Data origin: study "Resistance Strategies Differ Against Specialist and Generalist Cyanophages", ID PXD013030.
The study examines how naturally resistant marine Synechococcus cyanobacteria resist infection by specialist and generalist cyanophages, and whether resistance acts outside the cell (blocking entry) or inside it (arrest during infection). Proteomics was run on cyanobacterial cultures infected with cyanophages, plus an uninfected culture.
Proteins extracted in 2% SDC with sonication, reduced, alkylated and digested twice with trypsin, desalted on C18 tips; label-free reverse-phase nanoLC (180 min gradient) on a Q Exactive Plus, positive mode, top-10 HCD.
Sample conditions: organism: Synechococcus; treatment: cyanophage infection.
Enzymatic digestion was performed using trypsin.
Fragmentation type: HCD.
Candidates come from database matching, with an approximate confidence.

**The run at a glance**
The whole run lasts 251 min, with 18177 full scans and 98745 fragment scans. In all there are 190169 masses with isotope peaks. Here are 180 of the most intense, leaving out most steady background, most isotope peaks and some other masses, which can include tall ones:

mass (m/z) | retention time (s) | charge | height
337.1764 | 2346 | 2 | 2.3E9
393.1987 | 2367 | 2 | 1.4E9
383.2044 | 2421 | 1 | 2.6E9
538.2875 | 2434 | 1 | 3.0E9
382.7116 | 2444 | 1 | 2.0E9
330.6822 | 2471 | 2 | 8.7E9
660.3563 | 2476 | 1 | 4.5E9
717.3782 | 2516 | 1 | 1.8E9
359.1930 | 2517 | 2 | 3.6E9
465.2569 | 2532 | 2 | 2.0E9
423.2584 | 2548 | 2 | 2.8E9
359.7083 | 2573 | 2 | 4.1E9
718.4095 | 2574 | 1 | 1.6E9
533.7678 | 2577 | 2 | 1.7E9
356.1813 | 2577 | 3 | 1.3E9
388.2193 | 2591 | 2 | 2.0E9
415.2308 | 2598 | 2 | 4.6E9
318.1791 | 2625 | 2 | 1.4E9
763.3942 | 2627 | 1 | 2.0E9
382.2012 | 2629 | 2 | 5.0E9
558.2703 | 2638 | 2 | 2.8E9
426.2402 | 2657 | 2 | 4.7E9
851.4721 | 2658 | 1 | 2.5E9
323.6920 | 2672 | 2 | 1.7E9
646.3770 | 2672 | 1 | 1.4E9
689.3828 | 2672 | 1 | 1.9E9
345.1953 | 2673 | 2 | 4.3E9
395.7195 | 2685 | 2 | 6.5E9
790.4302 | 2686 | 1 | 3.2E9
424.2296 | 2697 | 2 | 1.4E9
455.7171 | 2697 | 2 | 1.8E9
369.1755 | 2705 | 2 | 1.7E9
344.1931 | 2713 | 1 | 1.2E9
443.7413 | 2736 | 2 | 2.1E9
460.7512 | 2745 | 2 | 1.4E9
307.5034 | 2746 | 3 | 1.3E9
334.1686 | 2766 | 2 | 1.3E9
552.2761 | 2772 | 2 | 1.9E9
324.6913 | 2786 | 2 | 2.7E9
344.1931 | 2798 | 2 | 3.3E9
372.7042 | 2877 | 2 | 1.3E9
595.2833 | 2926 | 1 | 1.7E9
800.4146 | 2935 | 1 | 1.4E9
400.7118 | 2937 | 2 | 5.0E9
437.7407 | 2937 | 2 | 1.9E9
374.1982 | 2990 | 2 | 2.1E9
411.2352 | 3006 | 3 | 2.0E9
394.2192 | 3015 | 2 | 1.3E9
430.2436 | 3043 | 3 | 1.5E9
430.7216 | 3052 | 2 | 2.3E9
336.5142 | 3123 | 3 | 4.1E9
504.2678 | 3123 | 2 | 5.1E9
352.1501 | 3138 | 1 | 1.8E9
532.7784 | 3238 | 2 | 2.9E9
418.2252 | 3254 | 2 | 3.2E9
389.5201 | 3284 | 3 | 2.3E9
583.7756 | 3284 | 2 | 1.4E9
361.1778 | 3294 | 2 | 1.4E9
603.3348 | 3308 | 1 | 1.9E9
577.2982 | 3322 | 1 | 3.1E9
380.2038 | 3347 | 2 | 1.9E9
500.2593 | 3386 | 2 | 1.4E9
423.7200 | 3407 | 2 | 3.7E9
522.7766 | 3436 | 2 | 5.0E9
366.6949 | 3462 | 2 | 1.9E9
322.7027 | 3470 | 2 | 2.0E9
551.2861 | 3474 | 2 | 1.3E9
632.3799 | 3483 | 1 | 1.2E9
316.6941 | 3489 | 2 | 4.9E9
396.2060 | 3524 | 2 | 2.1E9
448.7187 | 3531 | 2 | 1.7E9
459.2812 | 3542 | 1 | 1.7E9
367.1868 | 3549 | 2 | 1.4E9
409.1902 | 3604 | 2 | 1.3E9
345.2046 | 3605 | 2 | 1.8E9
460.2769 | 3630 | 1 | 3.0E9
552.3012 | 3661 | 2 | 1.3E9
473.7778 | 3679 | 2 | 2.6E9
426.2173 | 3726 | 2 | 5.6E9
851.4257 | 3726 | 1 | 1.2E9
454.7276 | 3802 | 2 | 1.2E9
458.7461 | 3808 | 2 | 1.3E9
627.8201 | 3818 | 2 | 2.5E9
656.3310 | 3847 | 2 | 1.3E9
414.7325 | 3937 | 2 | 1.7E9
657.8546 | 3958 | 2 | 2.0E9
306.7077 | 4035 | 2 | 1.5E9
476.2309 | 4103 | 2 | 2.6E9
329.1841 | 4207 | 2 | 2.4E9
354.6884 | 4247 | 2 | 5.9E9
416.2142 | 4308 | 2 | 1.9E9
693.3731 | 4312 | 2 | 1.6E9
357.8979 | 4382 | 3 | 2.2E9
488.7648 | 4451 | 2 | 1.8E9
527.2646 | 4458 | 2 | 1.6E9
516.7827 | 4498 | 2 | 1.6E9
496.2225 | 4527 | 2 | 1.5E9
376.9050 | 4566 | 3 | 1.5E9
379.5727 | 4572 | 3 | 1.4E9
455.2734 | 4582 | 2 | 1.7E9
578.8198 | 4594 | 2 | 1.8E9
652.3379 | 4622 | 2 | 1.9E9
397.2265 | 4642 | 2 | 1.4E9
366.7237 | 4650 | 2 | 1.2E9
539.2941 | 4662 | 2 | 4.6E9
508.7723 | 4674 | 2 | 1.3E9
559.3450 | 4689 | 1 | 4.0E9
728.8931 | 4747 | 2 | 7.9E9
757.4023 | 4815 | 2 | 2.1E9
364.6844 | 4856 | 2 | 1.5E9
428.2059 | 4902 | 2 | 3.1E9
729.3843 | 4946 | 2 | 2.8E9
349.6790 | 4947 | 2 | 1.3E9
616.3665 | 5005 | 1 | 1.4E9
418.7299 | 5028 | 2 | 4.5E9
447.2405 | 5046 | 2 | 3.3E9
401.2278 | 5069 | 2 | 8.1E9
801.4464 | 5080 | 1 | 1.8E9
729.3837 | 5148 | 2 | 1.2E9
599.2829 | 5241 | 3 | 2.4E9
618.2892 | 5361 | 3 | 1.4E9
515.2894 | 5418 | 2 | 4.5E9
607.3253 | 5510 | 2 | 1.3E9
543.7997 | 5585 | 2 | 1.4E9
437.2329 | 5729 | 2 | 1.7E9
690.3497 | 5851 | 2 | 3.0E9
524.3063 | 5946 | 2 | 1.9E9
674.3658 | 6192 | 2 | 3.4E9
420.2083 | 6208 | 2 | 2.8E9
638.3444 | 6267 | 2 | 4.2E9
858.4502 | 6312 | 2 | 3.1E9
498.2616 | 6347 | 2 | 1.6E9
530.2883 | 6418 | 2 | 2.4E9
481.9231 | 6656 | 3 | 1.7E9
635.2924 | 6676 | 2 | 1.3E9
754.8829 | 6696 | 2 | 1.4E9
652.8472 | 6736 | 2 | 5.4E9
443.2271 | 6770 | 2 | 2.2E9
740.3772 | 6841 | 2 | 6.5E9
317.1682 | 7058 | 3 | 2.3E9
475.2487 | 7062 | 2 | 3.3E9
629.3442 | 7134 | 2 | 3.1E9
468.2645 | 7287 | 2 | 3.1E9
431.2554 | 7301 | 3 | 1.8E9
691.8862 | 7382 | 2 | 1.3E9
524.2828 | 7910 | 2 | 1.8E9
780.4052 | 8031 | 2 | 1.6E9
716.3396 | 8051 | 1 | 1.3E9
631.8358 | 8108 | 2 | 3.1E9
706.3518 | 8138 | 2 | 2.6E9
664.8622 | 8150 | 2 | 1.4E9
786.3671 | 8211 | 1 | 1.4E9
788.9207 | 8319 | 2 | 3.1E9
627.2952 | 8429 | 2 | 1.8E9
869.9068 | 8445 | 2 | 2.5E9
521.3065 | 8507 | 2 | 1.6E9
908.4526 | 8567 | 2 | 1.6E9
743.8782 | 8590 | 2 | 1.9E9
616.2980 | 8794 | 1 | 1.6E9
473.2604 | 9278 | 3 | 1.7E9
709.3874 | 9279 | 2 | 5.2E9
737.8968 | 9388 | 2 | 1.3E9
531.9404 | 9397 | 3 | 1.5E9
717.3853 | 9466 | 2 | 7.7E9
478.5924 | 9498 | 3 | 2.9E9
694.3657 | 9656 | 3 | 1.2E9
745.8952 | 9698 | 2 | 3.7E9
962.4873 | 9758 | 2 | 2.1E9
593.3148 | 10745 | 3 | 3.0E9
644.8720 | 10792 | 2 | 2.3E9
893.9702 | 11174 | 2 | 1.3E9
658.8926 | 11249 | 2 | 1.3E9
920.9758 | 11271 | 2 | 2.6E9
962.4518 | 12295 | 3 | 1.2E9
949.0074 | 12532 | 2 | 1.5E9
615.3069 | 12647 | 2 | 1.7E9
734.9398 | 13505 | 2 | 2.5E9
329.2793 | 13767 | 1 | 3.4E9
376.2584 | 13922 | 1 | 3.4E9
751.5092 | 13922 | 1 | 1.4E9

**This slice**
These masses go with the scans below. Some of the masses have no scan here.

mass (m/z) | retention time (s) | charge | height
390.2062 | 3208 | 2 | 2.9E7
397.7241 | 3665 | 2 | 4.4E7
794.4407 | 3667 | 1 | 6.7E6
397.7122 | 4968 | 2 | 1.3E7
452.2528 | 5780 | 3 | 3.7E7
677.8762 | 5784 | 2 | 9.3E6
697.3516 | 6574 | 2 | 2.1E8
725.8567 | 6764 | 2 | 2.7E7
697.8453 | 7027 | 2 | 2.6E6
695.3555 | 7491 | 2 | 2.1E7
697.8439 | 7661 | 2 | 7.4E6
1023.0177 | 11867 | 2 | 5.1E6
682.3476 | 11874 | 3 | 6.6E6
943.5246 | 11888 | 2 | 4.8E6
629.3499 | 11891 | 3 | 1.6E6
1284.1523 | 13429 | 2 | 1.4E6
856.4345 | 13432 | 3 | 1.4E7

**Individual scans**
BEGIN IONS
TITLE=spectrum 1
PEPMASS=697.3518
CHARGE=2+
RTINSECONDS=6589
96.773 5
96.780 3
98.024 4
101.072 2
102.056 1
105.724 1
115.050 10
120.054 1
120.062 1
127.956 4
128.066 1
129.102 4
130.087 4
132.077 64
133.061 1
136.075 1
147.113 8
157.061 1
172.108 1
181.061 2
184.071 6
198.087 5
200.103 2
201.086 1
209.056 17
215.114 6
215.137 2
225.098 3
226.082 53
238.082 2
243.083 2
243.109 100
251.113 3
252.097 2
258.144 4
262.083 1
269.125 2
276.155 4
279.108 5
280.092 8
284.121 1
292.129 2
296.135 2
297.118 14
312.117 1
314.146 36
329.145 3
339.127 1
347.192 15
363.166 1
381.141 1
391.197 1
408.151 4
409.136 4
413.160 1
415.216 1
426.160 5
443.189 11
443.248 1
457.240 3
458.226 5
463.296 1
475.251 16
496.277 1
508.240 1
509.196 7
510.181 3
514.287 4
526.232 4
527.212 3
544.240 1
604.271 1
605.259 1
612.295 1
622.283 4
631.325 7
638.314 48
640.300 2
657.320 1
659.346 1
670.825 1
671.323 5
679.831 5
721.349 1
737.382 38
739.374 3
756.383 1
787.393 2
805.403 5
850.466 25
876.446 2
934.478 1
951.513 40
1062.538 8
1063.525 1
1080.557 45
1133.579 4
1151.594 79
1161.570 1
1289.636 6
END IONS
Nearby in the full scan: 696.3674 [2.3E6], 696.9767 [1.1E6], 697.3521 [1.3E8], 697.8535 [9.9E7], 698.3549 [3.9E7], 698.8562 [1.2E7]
Suggested sequence: NQAETLVYQAEK [high, 99%]
Peaks accounted for: 147.113 (y1), 276.155 (y2), 347.192 (y3), 475.251 (y4), 638.314 (y5), 737.382 (y6), 850.466 (y7), 951.513 (y8), 1080.557 (y9), 1151.594 (y10), 243.109 (b2), 314.146 (b3), 443.189 (b4), 544.240 (b5), 657.320 (b6), 756.383 (b7), 129.102 (y1-H2O), 130.087 (y1-NH3), 258.144 (y2-H2O), 457.240 (y4-H2O), 458.226 (y4-NH3), 934.478 (y8-NH3), 1062.538 (y9-H2O), 1063.525 (y9-NH3), 1133.579 (y10-H2O), 631.325 (y11-H2O++), 225.098 (b2-H2O), 226.082 (b2-NH3), 296.135 (b3-H2O), 297.118 (b3-NH3), 426.160 (b4-NH3), 527.212 (b5-NH3), 215.114 (a2), 172.108 (internal QA-CO), 200.103 (internal QA), 201.086 (internal AE), 215.137 (internal TL), 292.129 (internal YQ), 329.145 (internal QAE), 363.166 (internal YQA), 391.197 (internal VYQ), 415.216 (internal AETL), 443.248 (internal ETLV), 101.072 (imm Q), 102.056 (imm E), 136.075 (imm Y)

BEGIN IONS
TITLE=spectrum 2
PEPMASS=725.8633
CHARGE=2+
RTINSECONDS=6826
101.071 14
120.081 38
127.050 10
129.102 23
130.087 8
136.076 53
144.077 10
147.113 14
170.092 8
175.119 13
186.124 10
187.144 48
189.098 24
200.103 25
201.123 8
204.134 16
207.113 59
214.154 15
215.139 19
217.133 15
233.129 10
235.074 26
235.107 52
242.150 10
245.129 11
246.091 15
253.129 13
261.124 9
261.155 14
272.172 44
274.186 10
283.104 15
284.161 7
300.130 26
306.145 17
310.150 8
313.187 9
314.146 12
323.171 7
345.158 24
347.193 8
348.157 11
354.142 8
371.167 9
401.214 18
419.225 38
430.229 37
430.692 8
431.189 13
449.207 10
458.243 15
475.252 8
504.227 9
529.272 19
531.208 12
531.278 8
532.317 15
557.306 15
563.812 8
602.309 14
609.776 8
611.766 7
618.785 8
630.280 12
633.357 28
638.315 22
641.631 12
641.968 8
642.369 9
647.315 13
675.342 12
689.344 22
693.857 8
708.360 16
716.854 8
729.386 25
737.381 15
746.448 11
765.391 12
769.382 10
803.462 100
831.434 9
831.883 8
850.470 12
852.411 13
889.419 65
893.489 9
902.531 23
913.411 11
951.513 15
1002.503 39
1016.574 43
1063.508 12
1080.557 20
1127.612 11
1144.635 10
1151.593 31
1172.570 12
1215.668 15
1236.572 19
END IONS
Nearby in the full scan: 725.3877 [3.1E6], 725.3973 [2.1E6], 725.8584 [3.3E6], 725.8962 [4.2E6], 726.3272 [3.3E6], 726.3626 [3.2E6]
Compared with scan 1, the neutral mass is about 57.02 Da heavier. Recurring here: scan 1's y3, y4, y5, y6, y7, y8, y9 and y10. Shifted by that mass: scan 1's b2 to 300.130, b3 to 371.167.
Suggested sequence: [Carbamidomethyl]-NQAETLVYQAEK [medium, 65%]
Peaks accounted for: 147.113 (y1), 347.193 (y3), 475.252 (y4), 638.315 (y5), 737.381 (y6), 850.470 (y7), 951.513 (y8), 1080.557 (y9), 1151.593 (y10), 300.130 (b2), 371.167 (b3), 129.102 (y1-H2O), 130.087 (y1-NH3), 283.104 (b2-NH3), 354.142 (b3-NH3), 144.077 (a1), 716.854 (precursor-H2O++), 101.071 (imm Q), 136.076 (imm Y)

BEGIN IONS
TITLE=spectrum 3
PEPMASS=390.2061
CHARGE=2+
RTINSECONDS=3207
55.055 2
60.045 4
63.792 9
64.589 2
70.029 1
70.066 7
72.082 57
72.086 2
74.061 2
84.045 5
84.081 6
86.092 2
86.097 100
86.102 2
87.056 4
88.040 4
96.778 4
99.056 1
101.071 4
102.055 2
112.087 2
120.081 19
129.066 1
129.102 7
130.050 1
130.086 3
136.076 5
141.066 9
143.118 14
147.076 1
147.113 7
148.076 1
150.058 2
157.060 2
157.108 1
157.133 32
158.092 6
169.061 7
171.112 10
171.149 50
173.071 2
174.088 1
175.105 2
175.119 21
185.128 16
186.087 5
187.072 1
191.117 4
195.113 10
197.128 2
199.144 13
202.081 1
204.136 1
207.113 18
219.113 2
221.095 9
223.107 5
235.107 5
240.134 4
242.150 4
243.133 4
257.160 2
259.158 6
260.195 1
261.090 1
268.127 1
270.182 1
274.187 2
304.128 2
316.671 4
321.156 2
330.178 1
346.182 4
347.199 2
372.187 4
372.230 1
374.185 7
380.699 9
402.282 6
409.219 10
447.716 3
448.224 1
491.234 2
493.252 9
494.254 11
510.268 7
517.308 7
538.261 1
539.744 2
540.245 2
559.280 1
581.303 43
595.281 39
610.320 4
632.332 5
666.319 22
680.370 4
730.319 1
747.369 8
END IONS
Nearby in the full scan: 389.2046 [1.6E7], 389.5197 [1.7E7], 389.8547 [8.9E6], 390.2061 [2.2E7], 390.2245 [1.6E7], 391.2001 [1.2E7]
Suggested sequence: LAGEAYR [fairly high, 95%]
Peaks accounted for: 175.119 (y1), 409.219 (y3), 538.261 (y4), 595.281 (y5), 666.319 (y6), 185.128 (b2), 242.150 (b3), 157.108 (y1-H2O), 158.092 (y1-NH3), 321.156 (y2-NH3), 157.133 (a2), 84.045 (imm E-H2O), 86.097 (imm L/I), 102.055 (imm E), 112.087 (imm R-NH3), 136.076 (imm Y)

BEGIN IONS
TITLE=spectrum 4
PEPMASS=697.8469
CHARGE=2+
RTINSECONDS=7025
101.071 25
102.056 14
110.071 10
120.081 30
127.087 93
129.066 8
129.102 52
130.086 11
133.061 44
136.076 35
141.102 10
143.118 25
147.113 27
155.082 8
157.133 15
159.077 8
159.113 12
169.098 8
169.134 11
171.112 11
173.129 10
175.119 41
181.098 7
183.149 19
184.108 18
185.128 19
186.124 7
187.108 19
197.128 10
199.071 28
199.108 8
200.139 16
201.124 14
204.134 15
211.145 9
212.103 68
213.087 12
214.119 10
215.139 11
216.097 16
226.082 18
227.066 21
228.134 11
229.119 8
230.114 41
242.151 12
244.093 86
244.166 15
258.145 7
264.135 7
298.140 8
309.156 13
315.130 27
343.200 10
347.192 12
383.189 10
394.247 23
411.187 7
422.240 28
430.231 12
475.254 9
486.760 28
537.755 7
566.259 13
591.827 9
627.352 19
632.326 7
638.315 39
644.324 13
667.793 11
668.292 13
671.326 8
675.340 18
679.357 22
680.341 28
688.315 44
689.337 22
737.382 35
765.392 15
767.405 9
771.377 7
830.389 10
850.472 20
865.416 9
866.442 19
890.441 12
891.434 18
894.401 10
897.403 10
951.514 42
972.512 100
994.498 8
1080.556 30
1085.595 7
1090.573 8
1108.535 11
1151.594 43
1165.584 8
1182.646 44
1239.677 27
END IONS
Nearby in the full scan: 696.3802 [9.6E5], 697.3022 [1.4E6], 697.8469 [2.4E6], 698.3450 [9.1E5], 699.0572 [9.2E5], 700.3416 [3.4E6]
Relative to scan 1, the neutral mass is about 0.99 Da heavier. Recurring here: that scan's y3, y4, y5, y6, y7, y8, y9 and y10. Moved by the same mass: that scan's b2 to 244.093, b3 to 315.130.
Suggested sequence: N[Deamidated]QAETLVYQAEK [medium, 80%] / NQ[Deamidated]AETLVYQAEK [very low, 20%]
Positional isomers that this scan does not fully resolve.
Fragments explained for the leading candidate: 147.113 (y1), 347.192 (y3), 475.254 (y4), 638.315 (y5), 737.382 (y6), 850.472 (y7), 951.514 (y8), 1080.556 (y9), 1151.594 (y10), 244.093 (b2), 315.130 (b3), 129.102 (y1-H2O), 130.086 (y1-NH3), 258.145 (y2-H2O), 226.082 (b2-H2O), 227.066 (b2-NH3), 216.097 (a2), 689.337 (precursor-NH3++), 101.071 (imm Q), 102.056 (imm E), 136.076 (imm Y)

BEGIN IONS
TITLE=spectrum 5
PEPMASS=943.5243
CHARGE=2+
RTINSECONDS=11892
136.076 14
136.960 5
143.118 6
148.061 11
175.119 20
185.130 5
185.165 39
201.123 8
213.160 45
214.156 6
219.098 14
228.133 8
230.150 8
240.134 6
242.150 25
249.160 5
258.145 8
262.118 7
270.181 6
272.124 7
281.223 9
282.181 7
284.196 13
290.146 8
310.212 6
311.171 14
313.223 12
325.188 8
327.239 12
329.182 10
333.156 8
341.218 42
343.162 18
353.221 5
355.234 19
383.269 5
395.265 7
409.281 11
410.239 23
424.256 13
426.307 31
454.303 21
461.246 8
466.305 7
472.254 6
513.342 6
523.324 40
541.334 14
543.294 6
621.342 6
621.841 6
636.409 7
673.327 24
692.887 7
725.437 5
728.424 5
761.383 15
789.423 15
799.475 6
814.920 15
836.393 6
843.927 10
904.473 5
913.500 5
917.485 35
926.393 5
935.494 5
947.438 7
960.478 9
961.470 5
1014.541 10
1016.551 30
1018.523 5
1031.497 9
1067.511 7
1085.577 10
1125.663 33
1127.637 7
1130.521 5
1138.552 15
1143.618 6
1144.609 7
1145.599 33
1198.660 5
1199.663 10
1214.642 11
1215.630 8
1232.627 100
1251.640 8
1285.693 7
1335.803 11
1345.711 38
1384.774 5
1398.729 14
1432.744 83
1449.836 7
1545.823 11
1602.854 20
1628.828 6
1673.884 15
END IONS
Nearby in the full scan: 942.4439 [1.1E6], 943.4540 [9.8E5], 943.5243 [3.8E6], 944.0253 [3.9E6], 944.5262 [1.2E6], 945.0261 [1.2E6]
Suggested sequence: VLAGLSISEVRPINFAAE [high, 99%]
Peaks accounted for: 148.061 (y1), 219.098 (y2), 761.383 (y7), 917.485 (y8), 1016.551 (y9), 1145.599 (y10), 1232.627 (y11), 1345.711 (y12), 1432.744 (y13), 1545.823 (y14), 1602.854 (y15), 1673.884 (y16), 213.160 (b2), 284.196 (b3), 341.218 (b4), 454.303 (b5), 541.334 (b6), 1125.663 (b11), 1335.803 (b13), 1449.836 (b14), 272.124 (y3-H2O), 523.324 (b6-H2O), 636.409 (b7-H2O), 185.165 (a2), 313.223 (a4), 426.307 (a5), 513.342 (a6), 185.130 (internal LA), 201.123 (internal LS), 228.133 (internal IN), 240.134 (internal GLS-H2O), 242.150 (internal LAG), 258.145 (internal GLS), 262.118 (internal NF), 325.188 (internal PIN), 329.182 (internal AGLS), 333.156 (internal NFA), 355.234 (internal LAGL), 472.254 (internal SEVR), 543.294 (internal PINFA)

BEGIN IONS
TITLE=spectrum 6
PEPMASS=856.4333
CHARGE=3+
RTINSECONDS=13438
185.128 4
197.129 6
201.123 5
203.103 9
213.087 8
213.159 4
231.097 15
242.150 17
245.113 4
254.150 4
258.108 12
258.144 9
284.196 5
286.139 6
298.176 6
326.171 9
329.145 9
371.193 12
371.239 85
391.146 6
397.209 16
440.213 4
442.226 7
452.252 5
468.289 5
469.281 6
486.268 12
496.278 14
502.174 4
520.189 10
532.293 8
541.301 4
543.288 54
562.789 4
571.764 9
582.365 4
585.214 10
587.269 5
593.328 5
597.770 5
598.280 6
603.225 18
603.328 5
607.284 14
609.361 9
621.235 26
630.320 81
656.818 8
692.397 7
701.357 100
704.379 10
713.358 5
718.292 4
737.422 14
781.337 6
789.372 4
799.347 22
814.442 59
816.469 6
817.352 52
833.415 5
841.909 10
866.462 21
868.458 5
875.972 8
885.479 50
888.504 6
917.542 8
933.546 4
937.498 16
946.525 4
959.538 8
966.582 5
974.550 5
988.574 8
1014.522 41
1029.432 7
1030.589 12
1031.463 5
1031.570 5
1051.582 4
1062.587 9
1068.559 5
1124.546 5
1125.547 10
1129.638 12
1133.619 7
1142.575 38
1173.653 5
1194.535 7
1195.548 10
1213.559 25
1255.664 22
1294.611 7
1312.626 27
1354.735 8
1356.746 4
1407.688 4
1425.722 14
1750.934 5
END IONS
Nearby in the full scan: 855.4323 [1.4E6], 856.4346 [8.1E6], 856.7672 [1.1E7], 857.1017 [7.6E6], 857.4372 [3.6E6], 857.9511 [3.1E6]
Suggested sequence: TESSDTPVPDLAVLQEAIASGDPVR [high, 99%]
Peaks accounted for: 371.239 (y3), 486.268 (y4), 543.288 (y5), 630.320 (y6), 701.357 (y7), 814.442 (y8), 885.479 (y9), 1014.522 (y10), 1142.575 (y11), 1255.664 (y12), 1354.735 (y13), 1750.934 (y17), 875.972 (y17++), 231.097 (b2), 520.189 (b5), 621.235 (b6), 718.292 (b7), 817.352 (b8), 1029.432 (b10), 1213.559 (b12), 1312.626 (b13), 1425.722 (b14), 868.458 (y9-NH3), 1125.547 (y11-NH3), 562.789 (y11-H2O++), 704.379 (y14-H2O++), 213.087 (b2-H2O), 502.174 (b5-H2O), 603.225 (b6-H2O), 799.347 (b8-H2O), 1195.548 (b12-H2O), 1294.611 (b13-H2O), 1407.688 (b14-H2O), 203.103 (a2), 185.128 (internal LA), 197.129 (internal PV), 213.159 (internal VL), 242.150 (internal LQ), 258.108 (internal QE), 284.196 (internal LAV), 298.176 (internal TPV), 326.171 (internal PDL), 329.145 (internal QEA), 371.193 (internal LQE), 391.146 (internal SSDT), 397.209 (internal PDLA), 442.226 (internal LQEA), 496.278 (internal PDLAV), 593.328 (internal PVPDLA), 609.361 (internal PDLAVL)

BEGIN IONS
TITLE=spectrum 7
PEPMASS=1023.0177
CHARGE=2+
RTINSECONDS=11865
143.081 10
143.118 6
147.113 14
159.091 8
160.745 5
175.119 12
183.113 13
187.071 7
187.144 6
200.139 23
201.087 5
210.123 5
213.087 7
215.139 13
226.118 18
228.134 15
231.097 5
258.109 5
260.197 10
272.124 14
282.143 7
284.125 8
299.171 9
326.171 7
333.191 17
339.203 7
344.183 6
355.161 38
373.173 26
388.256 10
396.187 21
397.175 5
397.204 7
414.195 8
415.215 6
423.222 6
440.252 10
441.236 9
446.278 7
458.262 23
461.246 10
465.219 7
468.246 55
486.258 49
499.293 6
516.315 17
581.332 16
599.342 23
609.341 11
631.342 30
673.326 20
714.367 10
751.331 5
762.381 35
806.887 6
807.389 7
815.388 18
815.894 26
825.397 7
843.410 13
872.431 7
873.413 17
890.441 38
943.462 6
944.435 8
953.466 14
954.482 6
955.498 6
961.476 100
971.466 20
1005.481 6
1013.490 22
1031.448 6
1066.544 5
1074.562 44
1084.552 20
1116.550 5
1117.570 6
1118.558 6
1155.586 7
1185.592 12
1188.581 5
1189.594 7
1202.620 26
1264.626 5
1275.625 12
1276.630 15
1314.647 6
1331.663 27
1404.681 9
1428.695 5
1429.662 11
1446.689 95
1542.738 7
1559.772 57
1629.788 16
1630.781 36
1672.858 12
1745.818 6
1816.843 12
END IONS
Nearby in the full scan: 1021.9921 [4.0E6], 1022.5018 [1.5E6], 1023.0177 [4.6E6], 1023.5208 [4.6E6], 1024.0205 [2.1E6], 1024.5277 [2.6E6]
Suggested sequence: AAETLIDEQIAQMDQQLK [high, 99%]
Peaks accounted for: 147.113 (y1), 260.197 (y2), 388.256 (y3), 516.315 (y4), 631.342 (y5), 762.381 (y6), 890.441 (y7), 961.476 (y8), 1074.562 (y9), 1202.620 (y10), 1331.663 (y11), 1446.689 (y12), 1559.772 (y13), 1672.858 (y14), 143.081 (b2), 272.124 (b3), 373.173 (b4), 486.258 (b5), 599.342 (b6), 714.367 (b7), 843.410 (b8), 971.466 (b9), 1084.552 (b10), 1155.586 (b11), 499.293 (y4-NH3), 872.431 (y7-H2O), 873.413 (y7-NH3), 943.462 (y8-H2O), 1185.592 (y10-NH3), 1314.647 (y11-NH3), 1429.662 (y12-NH3), 1542.738 (y13-NH3), 355.161 (b4-H2O), 468.246 (b5-H2O), 581.332 (b6-H2O), 825.397 (b8-H2O), 953.466 (b9-H2O), 1066.544 (b10-H2O), 458.262 (a5), 187.144 (internal TL-CO), 201.087 (internal AE), 213.087 (internal ET-H2O), 215.139 (internal TL), 231.097 (internal ET), 258.109 (internal EQ), 326.171 (internal ETL-H2O), 344.183 (internal ETL), 415.215 (internal AETL)
Likely interfering peptide: QVADPQESAYNMVYLWK, 2+, precursor 1021.49. Ions: 228.134 (b2), 299.171 (b3), 333.191 (y2), 446.278 (y3), 609.341 (y4), 1116.550 (y8)

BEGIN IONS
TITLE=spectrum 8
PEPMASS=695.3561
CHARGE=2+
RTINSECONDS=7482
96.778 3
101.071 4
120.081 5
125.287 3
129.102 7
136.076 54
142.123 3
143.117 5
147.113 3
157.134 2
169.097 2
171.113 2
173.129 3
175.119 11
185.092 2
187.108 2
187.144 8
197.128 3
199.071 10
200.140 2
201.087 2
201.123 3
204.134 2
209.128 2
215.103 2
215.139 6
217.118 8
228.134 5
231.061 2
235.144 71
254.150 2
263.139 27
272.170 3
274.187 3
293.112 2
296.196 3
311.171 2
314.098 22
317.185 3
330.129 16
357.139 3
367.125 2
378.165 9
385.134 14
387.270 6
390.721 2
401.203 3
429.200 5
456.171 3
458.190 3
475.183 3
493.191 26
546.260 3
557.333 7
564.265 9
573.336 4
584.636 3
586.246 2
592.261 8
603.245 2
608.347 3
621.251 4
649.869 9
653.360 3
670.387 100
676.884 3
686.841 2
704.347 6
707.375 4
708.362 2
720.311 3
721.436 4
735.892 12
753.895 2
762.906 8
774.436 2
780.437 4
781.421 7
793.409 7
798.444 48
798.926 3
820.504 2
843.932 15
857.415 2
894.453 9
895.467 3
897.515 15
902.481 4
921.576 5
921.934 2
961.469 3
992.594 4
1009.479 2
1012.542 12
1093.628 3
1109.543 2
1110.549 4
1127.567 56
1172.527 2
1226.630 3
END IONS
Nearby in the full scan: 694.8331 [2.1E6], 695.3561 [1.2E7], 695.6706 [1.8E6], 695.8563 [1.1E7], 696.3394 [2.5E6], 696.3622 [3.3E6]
Suggested sequence: YVDDVQPGELVR [high, 99%]
Peaks accounted for: 175.119 (y1), 274.187 (y2), 387.270 (y3), 573.336 (y5), 670.387 (y6), 798.444 (y7), 897.515 (y8), 1012.542 (y9), 1127.567 (y10), 1226.630 (y11), 263.139 (b2), 378.165 (b3), 493.191 (b4), 592.261 (b5), 653.360 (y6-NH3), 780.437 (y7-H2O), 781.421 (y7-NH3), 390.721 (y7-H2O++), 1110.549 (y10-NH3), 475.183 (b4-H2O), 235.144 (a2), 564.265 (a5), 686.841 (precursor-NH3++), 187.108 (internal VD-CO), 200.140 (internal VQ-CO), 215.103 (internal VD), 228.134 (internal VQ), 231.061 (internal DD), 330.129 (internal VDD), 429.200 (internal VDDV), 458.190 (internal DDVQ), 101.071 (imm Q), 136.076 (imm Y)

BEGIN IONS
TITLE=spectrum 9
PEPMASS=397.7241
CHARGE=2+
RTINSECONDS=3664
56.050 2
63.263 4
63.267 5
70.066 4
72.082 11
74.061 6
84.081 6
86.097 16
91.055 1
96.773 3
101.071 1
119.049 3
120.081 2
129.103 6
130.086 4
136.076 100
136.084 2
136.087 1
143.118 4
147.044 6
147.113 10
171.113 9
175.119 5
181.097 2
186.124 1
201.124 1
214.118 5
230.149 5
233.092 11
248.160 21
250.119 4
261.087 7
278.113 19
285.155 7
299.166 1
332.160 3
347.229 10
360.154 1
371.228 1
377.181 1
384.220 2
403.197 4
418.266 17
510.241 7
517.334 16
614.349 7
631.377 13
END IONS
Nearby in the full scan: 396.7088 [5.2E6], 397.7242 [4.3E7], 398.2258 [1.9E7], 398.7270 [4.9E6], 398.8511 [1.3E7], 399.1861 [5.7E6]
Suggested sequence: YNVAVTK [high, 99%]
Peaks accounted for: 147.113 (y1), 248.160 (y2), 347.229 (y3), 418.266 (y4), 517.334 (y5), 631.377 (y6), 278.113 (b2), 377.181 (b3), 129.103 (y1-H2O), 130.086 (y1-NH3), 230.149 (y2-H2O), 201.124 (y4-NH3++), 614.349 (y6-NH3), 261.087 (b2-NH3), 360.154 (b3-NH3), 250.119 (a2), 143.118 (internal VA-CO), 171.113 (internal VA), 186.124 (internal NV-CO), 214.118 (internal NV), 285.155 (internal NVA), 371.228 (internal VAVT), 72.082 (imm V), 74.061 (imm T), 84.081 (imm K-NH3), 136.076 (imm Y)

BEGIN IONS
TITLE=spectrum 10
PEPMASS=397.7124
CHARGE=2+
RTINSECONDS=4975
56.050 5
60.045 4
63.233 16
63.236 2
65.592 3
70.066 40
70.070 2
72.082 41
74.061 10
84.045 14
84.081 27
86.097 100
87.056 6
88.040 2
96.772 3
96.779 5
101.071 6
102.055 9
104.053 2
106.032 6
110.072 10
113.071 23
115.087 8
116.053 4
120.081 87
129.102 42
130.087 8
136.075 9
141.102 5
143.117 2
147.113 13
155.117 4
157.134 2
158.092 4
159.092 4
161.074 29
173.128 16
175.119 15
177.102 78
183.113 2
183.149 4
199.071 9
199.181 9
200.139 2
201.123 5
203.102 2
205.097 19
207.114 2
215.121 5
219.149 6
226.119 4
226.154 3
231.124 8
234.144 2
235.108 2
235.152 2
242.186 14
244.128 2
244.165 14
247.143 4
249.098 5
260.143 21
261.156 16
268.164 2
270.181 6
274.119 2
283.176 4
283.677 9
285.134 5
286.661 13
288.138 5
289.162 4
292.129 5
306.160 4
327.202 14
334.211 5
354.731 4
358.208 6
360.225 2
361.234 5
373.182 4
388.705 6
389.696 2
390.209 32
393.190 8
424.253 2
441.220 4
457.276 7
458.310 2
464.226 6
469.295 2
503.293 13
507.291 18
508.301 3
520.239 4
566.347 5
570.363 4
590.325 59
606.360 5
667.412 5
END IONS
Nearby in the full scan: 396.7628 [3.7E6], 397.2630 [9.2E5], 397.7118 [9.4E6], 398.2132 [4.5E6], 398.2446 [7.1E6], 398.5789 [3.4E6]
Suggested sequence: GFSITNR [high, 98%]
Peaks accounted for: 175.119 (y1), 289.162 (y2), 390.209 (y3), 503.293 (y4), 590.325 (y5), 205.097 (b2), 292.129 (b3), 158.092 (y1-NH3), 373.182 (y3-NH3), 286.661 (y5-H2O++), 274.119 (b3-H2O), 177.102 (a2), 388.705 (precursor-H2O++), 60.045 (imm S), 74.061 (imm T), 86.097 (imm L/I), 87.056 (imm N), 120.081 (imm F)

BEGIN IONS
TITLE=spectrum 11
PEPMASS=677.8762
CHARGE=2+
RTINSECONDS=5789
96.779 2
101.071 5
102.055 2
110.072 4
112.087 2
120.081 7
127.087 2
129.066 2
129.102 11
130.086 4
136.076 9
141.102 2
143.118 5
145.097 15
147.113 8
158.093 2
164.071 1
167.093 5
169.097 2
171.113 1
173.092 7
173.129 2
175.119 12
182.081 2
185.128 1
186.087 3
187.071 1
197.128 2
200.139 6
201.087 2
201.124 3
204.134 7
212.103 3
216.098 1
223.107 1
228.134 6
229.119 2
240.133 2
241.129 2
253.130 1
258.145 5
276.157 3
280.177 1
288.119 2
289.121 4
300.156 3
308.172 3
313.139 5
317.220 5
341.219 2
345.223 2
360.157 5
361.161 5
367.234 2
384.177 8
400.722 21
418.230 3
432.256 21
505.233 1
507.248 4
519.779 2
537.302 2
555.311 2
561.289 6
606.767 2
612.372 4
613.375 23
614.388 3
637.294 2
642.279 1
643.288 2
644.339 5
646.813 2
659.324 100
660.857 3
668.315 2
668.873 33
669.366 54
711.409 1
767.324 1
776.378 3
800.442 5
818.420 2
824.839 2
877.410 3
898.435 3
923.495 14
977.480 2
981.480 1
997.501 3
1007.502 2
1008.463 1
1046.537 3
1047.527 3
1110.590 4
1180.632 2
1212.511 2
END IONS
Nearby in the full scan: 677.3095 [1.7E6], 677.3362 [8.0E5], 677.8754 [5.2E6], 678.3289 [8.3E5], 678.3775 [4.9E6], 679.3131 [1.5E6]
Suggested sequence: QVLVDRPDLSGR [high, 99%]
Peaks accounted for: 175.119 (y1), 432.256 (y4), 644.339 (y6), 800.442 (y7), 400.722 (y7++), 228.134 (b2), 341.219 (b3), 555.311 (b5), 711.409 (b6), 923.495 (b8), 1180.632 (b11), 158.093 (y1-NH3), 898.435 (y8-NH3), 997.501 (y9-NH3), 1110.590 (y10-NH3), 537.302 (b5-H2O), 101.071 (a1), 200.139 (a2), 668.873 (precursor-H2O++), 669.366 (precursor-NH3++), 240.133 (internal LSG-H2O), 258.145 (internal LSG), 112.087 (imm R-NH3)

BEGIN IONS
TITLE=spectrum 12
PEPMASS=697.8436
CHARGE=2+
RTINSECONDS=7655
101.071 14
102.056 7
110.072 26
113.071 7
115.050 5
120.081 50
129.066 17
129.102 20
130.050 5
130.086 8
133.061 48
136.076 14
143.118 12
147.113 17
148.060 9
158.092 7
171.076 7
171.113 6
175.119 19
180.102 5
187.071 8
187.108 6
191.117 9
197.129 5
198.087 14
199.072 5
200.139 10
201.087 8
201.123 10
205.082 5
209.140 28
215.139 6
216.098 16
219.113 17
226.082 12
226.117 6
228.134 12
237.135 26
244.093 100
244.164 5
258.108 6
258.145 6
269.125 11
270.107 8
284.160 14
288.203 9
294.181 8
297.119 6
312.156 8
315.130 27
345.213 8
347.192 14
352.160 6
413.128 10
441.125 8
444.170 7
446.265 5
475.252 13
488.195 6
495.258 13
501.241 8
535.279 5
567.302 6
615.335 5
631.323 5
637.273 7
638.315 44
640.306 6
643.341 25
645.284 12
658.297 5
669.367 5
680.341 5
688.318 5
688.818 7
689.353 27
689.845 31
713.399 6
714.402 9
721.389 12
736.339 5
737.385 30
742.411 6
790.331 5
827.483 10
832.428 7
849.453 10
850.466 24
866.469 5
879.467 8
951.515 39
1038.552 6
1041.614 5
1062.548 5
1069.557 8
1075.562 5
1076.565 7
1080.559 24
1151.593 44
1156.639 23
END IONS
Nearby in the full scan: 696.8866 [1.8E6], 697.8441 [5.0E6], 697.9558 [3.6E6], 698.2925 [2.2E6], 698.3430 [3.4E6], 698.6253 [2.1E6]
Relative to scan 1, this peptide measures about 0.98 Da heavier. The peaks in common include that scan's y3, y4, y5, y6, y7, y8, y9 and y10. Moved by the same mass: that scan's b2 to 244.093, b3 to 315.130, b4 to 444.170.
Suggested sequence: N[Deamidated]QAETLVYQAEK [fairly high, 85%] / NQ[Deamidated]AETLVYQAEK [very low, 15%]
Positional isomers that this scan does not fully resolve.
Fragments explained for the leading candidate: 147.113 (y1), 347.192 (y3), 475.252 (y4), 638.315 (y5), 737.385 (y6), 850.466 (y7), 951.515 (y8), 1080.559 (y9), 1151.593 (y10), 244.093 (b2), 315.130 (b3), 444.170 (b4), 129.102 (y1-H2O), 130.086 (y1-NH3), 258.145 (y2-H2O), 1062.548 (y9-H2O), 631.323 (y11-H2O++), 226.082 (b2-H2O), 297.119 (b3-H2O), 216.098 (a2), 101.071 (imm Q), 102.056 (imm E), 136.076 (imm Y)

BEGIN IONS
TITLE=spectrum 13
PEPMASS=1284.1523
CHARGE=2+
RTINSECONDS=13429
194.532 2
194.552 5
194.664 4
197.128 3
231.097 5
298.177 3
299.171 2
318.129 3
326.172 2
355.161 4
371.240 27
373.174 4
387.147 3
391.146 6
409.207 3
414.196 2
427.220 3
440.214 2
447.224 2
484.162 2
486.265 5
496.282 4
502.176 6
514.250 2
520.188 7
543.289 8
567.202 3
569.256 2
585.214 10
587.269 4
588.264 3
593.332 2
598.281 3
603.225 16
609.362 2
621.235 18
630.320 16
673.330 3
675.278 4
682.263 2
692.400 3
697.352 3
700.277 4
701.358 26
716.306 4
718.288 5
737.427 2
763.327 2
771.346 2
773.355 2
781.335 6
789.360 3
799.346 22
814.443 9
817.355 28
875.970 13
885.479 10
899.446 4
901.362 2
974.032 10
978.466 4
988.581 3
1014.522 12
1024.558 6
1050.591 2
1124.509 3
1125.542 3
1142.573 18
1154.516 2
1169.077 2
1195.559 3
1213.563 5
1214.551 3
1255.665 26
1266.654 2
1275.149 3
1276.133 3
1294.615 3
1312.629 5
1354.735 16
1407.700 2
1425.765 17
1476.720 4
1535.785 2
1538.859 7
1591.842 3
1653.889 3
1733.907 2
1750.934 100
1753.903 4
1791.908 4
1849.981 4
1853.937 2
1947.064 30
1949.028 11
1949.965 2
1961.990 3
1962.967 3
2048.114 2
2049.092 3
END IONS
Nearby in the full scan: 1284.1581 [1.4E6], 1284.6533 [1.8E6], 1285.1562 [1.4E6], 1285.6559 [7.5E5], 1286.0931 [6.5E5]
Same neutral mass as scan 6, at another charge and at about the same time. Shared peaks include scan 6's y8, y9, y10, y11, y12, y13, y17 and y17++.
Suggested sequence: TESSDTPVPDLAVLQEAIASGDPVR [high, 99%]
Peaks accounted for: 371.240 (y3), 486.265 (y4), 543.289 (y5), 630.320 (y6), 701.358 (y7), 814.443 (y8), 885.479 (y9), 1014.522 (y10), 1142.573 (y11), 1255.665 (y12), 1354.735 (y13), 1425.765 (y14), 1538.859 (y15), 1653.889 (y16), 1750.934 (y17), 875.970 (y17++), 1849.981 (y18), 1947.064 (y19), 974.032 (y19++), 2048.114 (y20), 1024.558 (y20++), 231.097 (b2), 318.129 (b3), 520.188 (b5), 621.235 (b6), 718.288 (b7), 817.355 (b8), 1213.563 (b12), 1312.629 (b13), 1125.542 (y11-NH3), 1733.907 (y17-NH3), 387.147 (b4-H2O), 502.176 (b5-H2O), 603.225 (b6-H2O), 700.277 (b7-H2O), 799.346 (b8-H2O), 1124.509 (b11-H2O), 1195.559 (b12-H2O), 1294.615 (b13-H2O), 1407.700 (b14-H2O), 789.360 (a8), 1275.149 (precursor-H2O++), 197.128 (internal PV), 298.177 (internal TPV), 326.172 (internal PDL), 391.146 (internal SSDT), 409.207 (internal PVPD), 593.332 (internal PVPDLA), 609.362 (internal PDLAVL)

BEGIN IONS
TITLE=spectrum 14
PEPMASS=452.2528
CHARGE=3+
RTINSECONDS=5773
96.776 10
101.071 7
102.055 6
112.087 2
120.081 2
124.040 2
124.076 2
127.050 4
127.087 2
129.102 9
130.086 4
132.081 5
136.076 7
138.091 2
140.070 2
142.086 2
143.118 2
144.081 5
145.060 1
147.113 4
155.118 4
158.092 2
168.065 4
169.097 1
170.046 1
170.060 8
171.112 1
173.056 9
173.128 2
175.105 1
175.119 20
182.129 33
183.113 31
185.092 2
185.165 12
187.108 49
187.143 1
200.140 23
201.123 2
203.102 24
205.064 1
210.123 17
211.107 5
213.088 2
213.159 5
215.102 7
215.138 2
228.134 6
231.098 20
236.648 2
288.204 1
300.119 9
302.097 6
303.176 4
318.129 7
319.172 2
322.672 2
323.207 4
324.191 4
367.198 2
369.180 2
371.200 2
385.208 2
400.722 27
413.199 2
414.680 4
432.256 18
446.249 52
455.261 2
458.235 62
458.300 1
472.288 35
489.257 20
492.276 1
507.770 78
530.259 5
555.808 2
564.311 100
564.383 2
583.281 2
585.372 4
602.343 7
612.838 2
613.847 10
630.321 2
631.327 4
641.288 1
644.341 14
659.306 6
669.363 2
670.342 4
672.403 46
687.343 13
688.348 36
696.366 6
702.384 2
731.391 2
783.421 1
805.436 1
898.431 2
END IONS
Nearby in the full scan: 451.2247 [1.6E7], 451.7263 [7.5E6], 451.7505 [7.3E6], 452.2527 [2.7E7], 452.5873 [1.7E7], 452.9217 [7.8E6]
The same neutral mass as scan 11, at another charge and at about the same time. The peaks in common include that scan's b2, y1, y4, y6 and y7++.
Suggested sequence: QVLVDRPDLSGR [high, 99%]
Peaks accounted for: 175.119 (y1), 319.172 (y3), 432.256 (y4), 644.341 (y6), 322.672 (y6++), 400.722 (y7++), 458.235 (y8++), 507.770 (y9++), 564.311 (y10++), 613.847 (y11++), 228.134 (b2), 158.092 (y1-NH3), 530.259 (y5-NH3), 898.431 (y8-NH3), 210.123 (b2-H2O), 211.107 (b2-NH3), 323.207 (b3-H2O), 324.191 (b3-NH3), 101.071 (a1), 200.140 (a2), 446.249 (precursor-H2O+++), 127.050 (internal SG-H2O), 145.060 (internal SG), 173.128 (internal LS-CO), 183.113 (internal LS-H2O), 185.092 (internal PD-CO), 185.165 (internal VL-CO), 187.108 (internal VD-CO), 201.123 (internal LS), 213.088 (internal PD), 213.159 (internal VL), 215.102 (internal VD), 112.087 (imm R-NH3)

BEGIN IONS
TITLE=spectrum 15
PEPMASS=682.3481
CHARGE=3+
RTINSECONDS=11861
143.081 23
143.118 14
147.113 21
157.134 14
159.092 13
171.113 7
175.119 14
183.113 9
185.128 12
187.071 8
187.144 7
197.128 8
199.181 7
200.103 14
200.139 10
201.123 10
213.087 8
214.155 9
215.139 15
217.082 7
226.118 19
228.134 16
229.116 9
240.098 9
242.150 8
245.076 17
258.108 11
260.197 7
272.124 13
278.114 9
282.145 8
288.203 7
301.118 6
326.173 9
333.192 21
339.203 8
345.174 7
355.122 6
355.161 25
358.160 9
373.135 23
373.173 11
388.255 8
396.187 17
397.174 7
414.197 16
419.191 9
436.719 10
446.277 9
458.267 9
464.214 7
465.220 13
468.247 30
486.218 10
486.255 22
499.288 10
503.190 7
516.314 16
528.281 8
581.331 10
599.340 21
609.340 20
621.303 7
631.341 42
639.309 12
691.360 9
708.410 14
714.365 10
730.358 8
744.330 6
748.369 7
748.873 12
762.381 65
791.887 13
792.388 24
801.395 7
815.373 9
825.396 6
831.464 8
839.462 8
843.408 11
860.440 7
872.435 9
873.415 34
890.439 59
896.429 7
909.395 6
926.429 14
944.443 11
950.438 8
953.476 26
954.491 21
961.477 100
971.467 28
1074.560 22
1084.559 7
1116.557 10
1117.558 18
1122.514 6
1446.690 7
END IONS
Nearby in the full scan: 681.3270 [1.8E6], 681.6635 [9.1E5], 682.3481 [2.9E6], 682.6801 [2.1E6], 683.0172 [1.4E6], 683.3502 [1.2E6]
Same neutral mass as scan 7, in a different charge state and at about the same time. The peaks in common include that scan's y3, y4, y5, y6, y7, y8, y9 and y12.
Suggested sequence: AAETLIDEQIAQMDQQLK [high, 99%]
Peaks accounted for: 147.113 (y1), 260.197 (y2), 388.255 (y3), 516.314 (y4), 631.341 (y5), 762.381 (y6), 890.439 (y7), 961.477 (y8), 1074.560 (y9), 1446.690 (y12), 143.081 (b2), 272.124 (b3), 373.173 (b4), 486.255 (b5), 599.340 (b6), 714.365 (b7), 843.408 (b8), 971.467 (b9), 1084.559 (b10), 499.288 (y4-NH3), 872.435 (y7-H2O), 873.415 (y7-NH3), 436.719 (y7-H2O++), 944.443 (y8-NH3), 355.161 (b4-H2O), 468.247 (b5-H2O), 581.331 (b6-H2O), 825.396 (b8-H2O), 345.174 (a4), 157.134 (internal IA-CO), 185.128 (internal IA), 187.144 (internal TL-CO), 197.128 (internal TL-H2O), 200.103 (internal AQ), 201.123 (internal ID-CO), 214.155 (internal QI-CO), 215.139 (internal TL), 217.082 (internal DE-CO), 229.116 (internal ID), 240.098 (internal EQ-H2O), 242.150 (internal QI), 245.076 (internal DE), 258.108 (internal EQ), 355.122 (internal DEQ-H2O), 358.160 (internal IDE), 373.135 (internal DEQ), 486.218 (internal IDEQ), 503.190 (internal QMDQ)
Likely interfering peptide: QVADPQESAYNMVYLWK, 3+, precursor 681.33. Ions: 228.134 (b2), 333.192 (y2), 414.197 (b4), 446.277 (y3), 609.340 (y4), 639.309 (b6), 708.410 (y5), 1116.557 (y8)

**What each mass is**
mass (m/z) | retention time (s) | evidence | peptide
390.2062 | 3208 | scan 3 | LAGEAYR
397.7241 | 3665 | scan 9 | YNVAVTK
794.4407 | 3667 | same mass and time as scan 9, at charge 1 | YNVAVTK
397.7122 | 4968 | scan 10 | GFSITNR
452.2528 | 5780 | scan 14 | QVLVDRPDLSGR
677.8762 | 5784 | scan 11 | QVLVDRPDLSGR
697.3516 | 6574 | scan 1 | NQAETLVYQAEK
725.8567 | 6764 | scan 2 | [Carbamidomethyl]-NQAETLVYQAEK (uncertain)
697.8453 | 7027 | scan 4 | N[Deamidated]QAETLVYQAEK (site uncertain)
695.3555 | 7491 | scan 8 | YVDDVQPGELVR
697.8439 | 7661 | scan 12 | N[Deamidated]QAETLVYQAEK (site uncertain)
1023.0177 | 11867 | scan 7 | AAETLIDEQIAQMDQQLK
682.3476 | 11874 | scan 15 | AAETLIDEQIAQMDQQLK
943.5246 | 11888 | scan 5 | VLAGLSISEVRPINFAAE
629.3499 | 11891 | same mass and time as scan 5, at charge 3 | VLAGLSISEVRPINFAAE
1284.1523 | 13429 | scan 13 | TESSDTPVPDLAVLQEAIASGDPVR
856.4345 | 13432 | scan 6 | TESSDTPVPDLAVLQEAIASGDPVR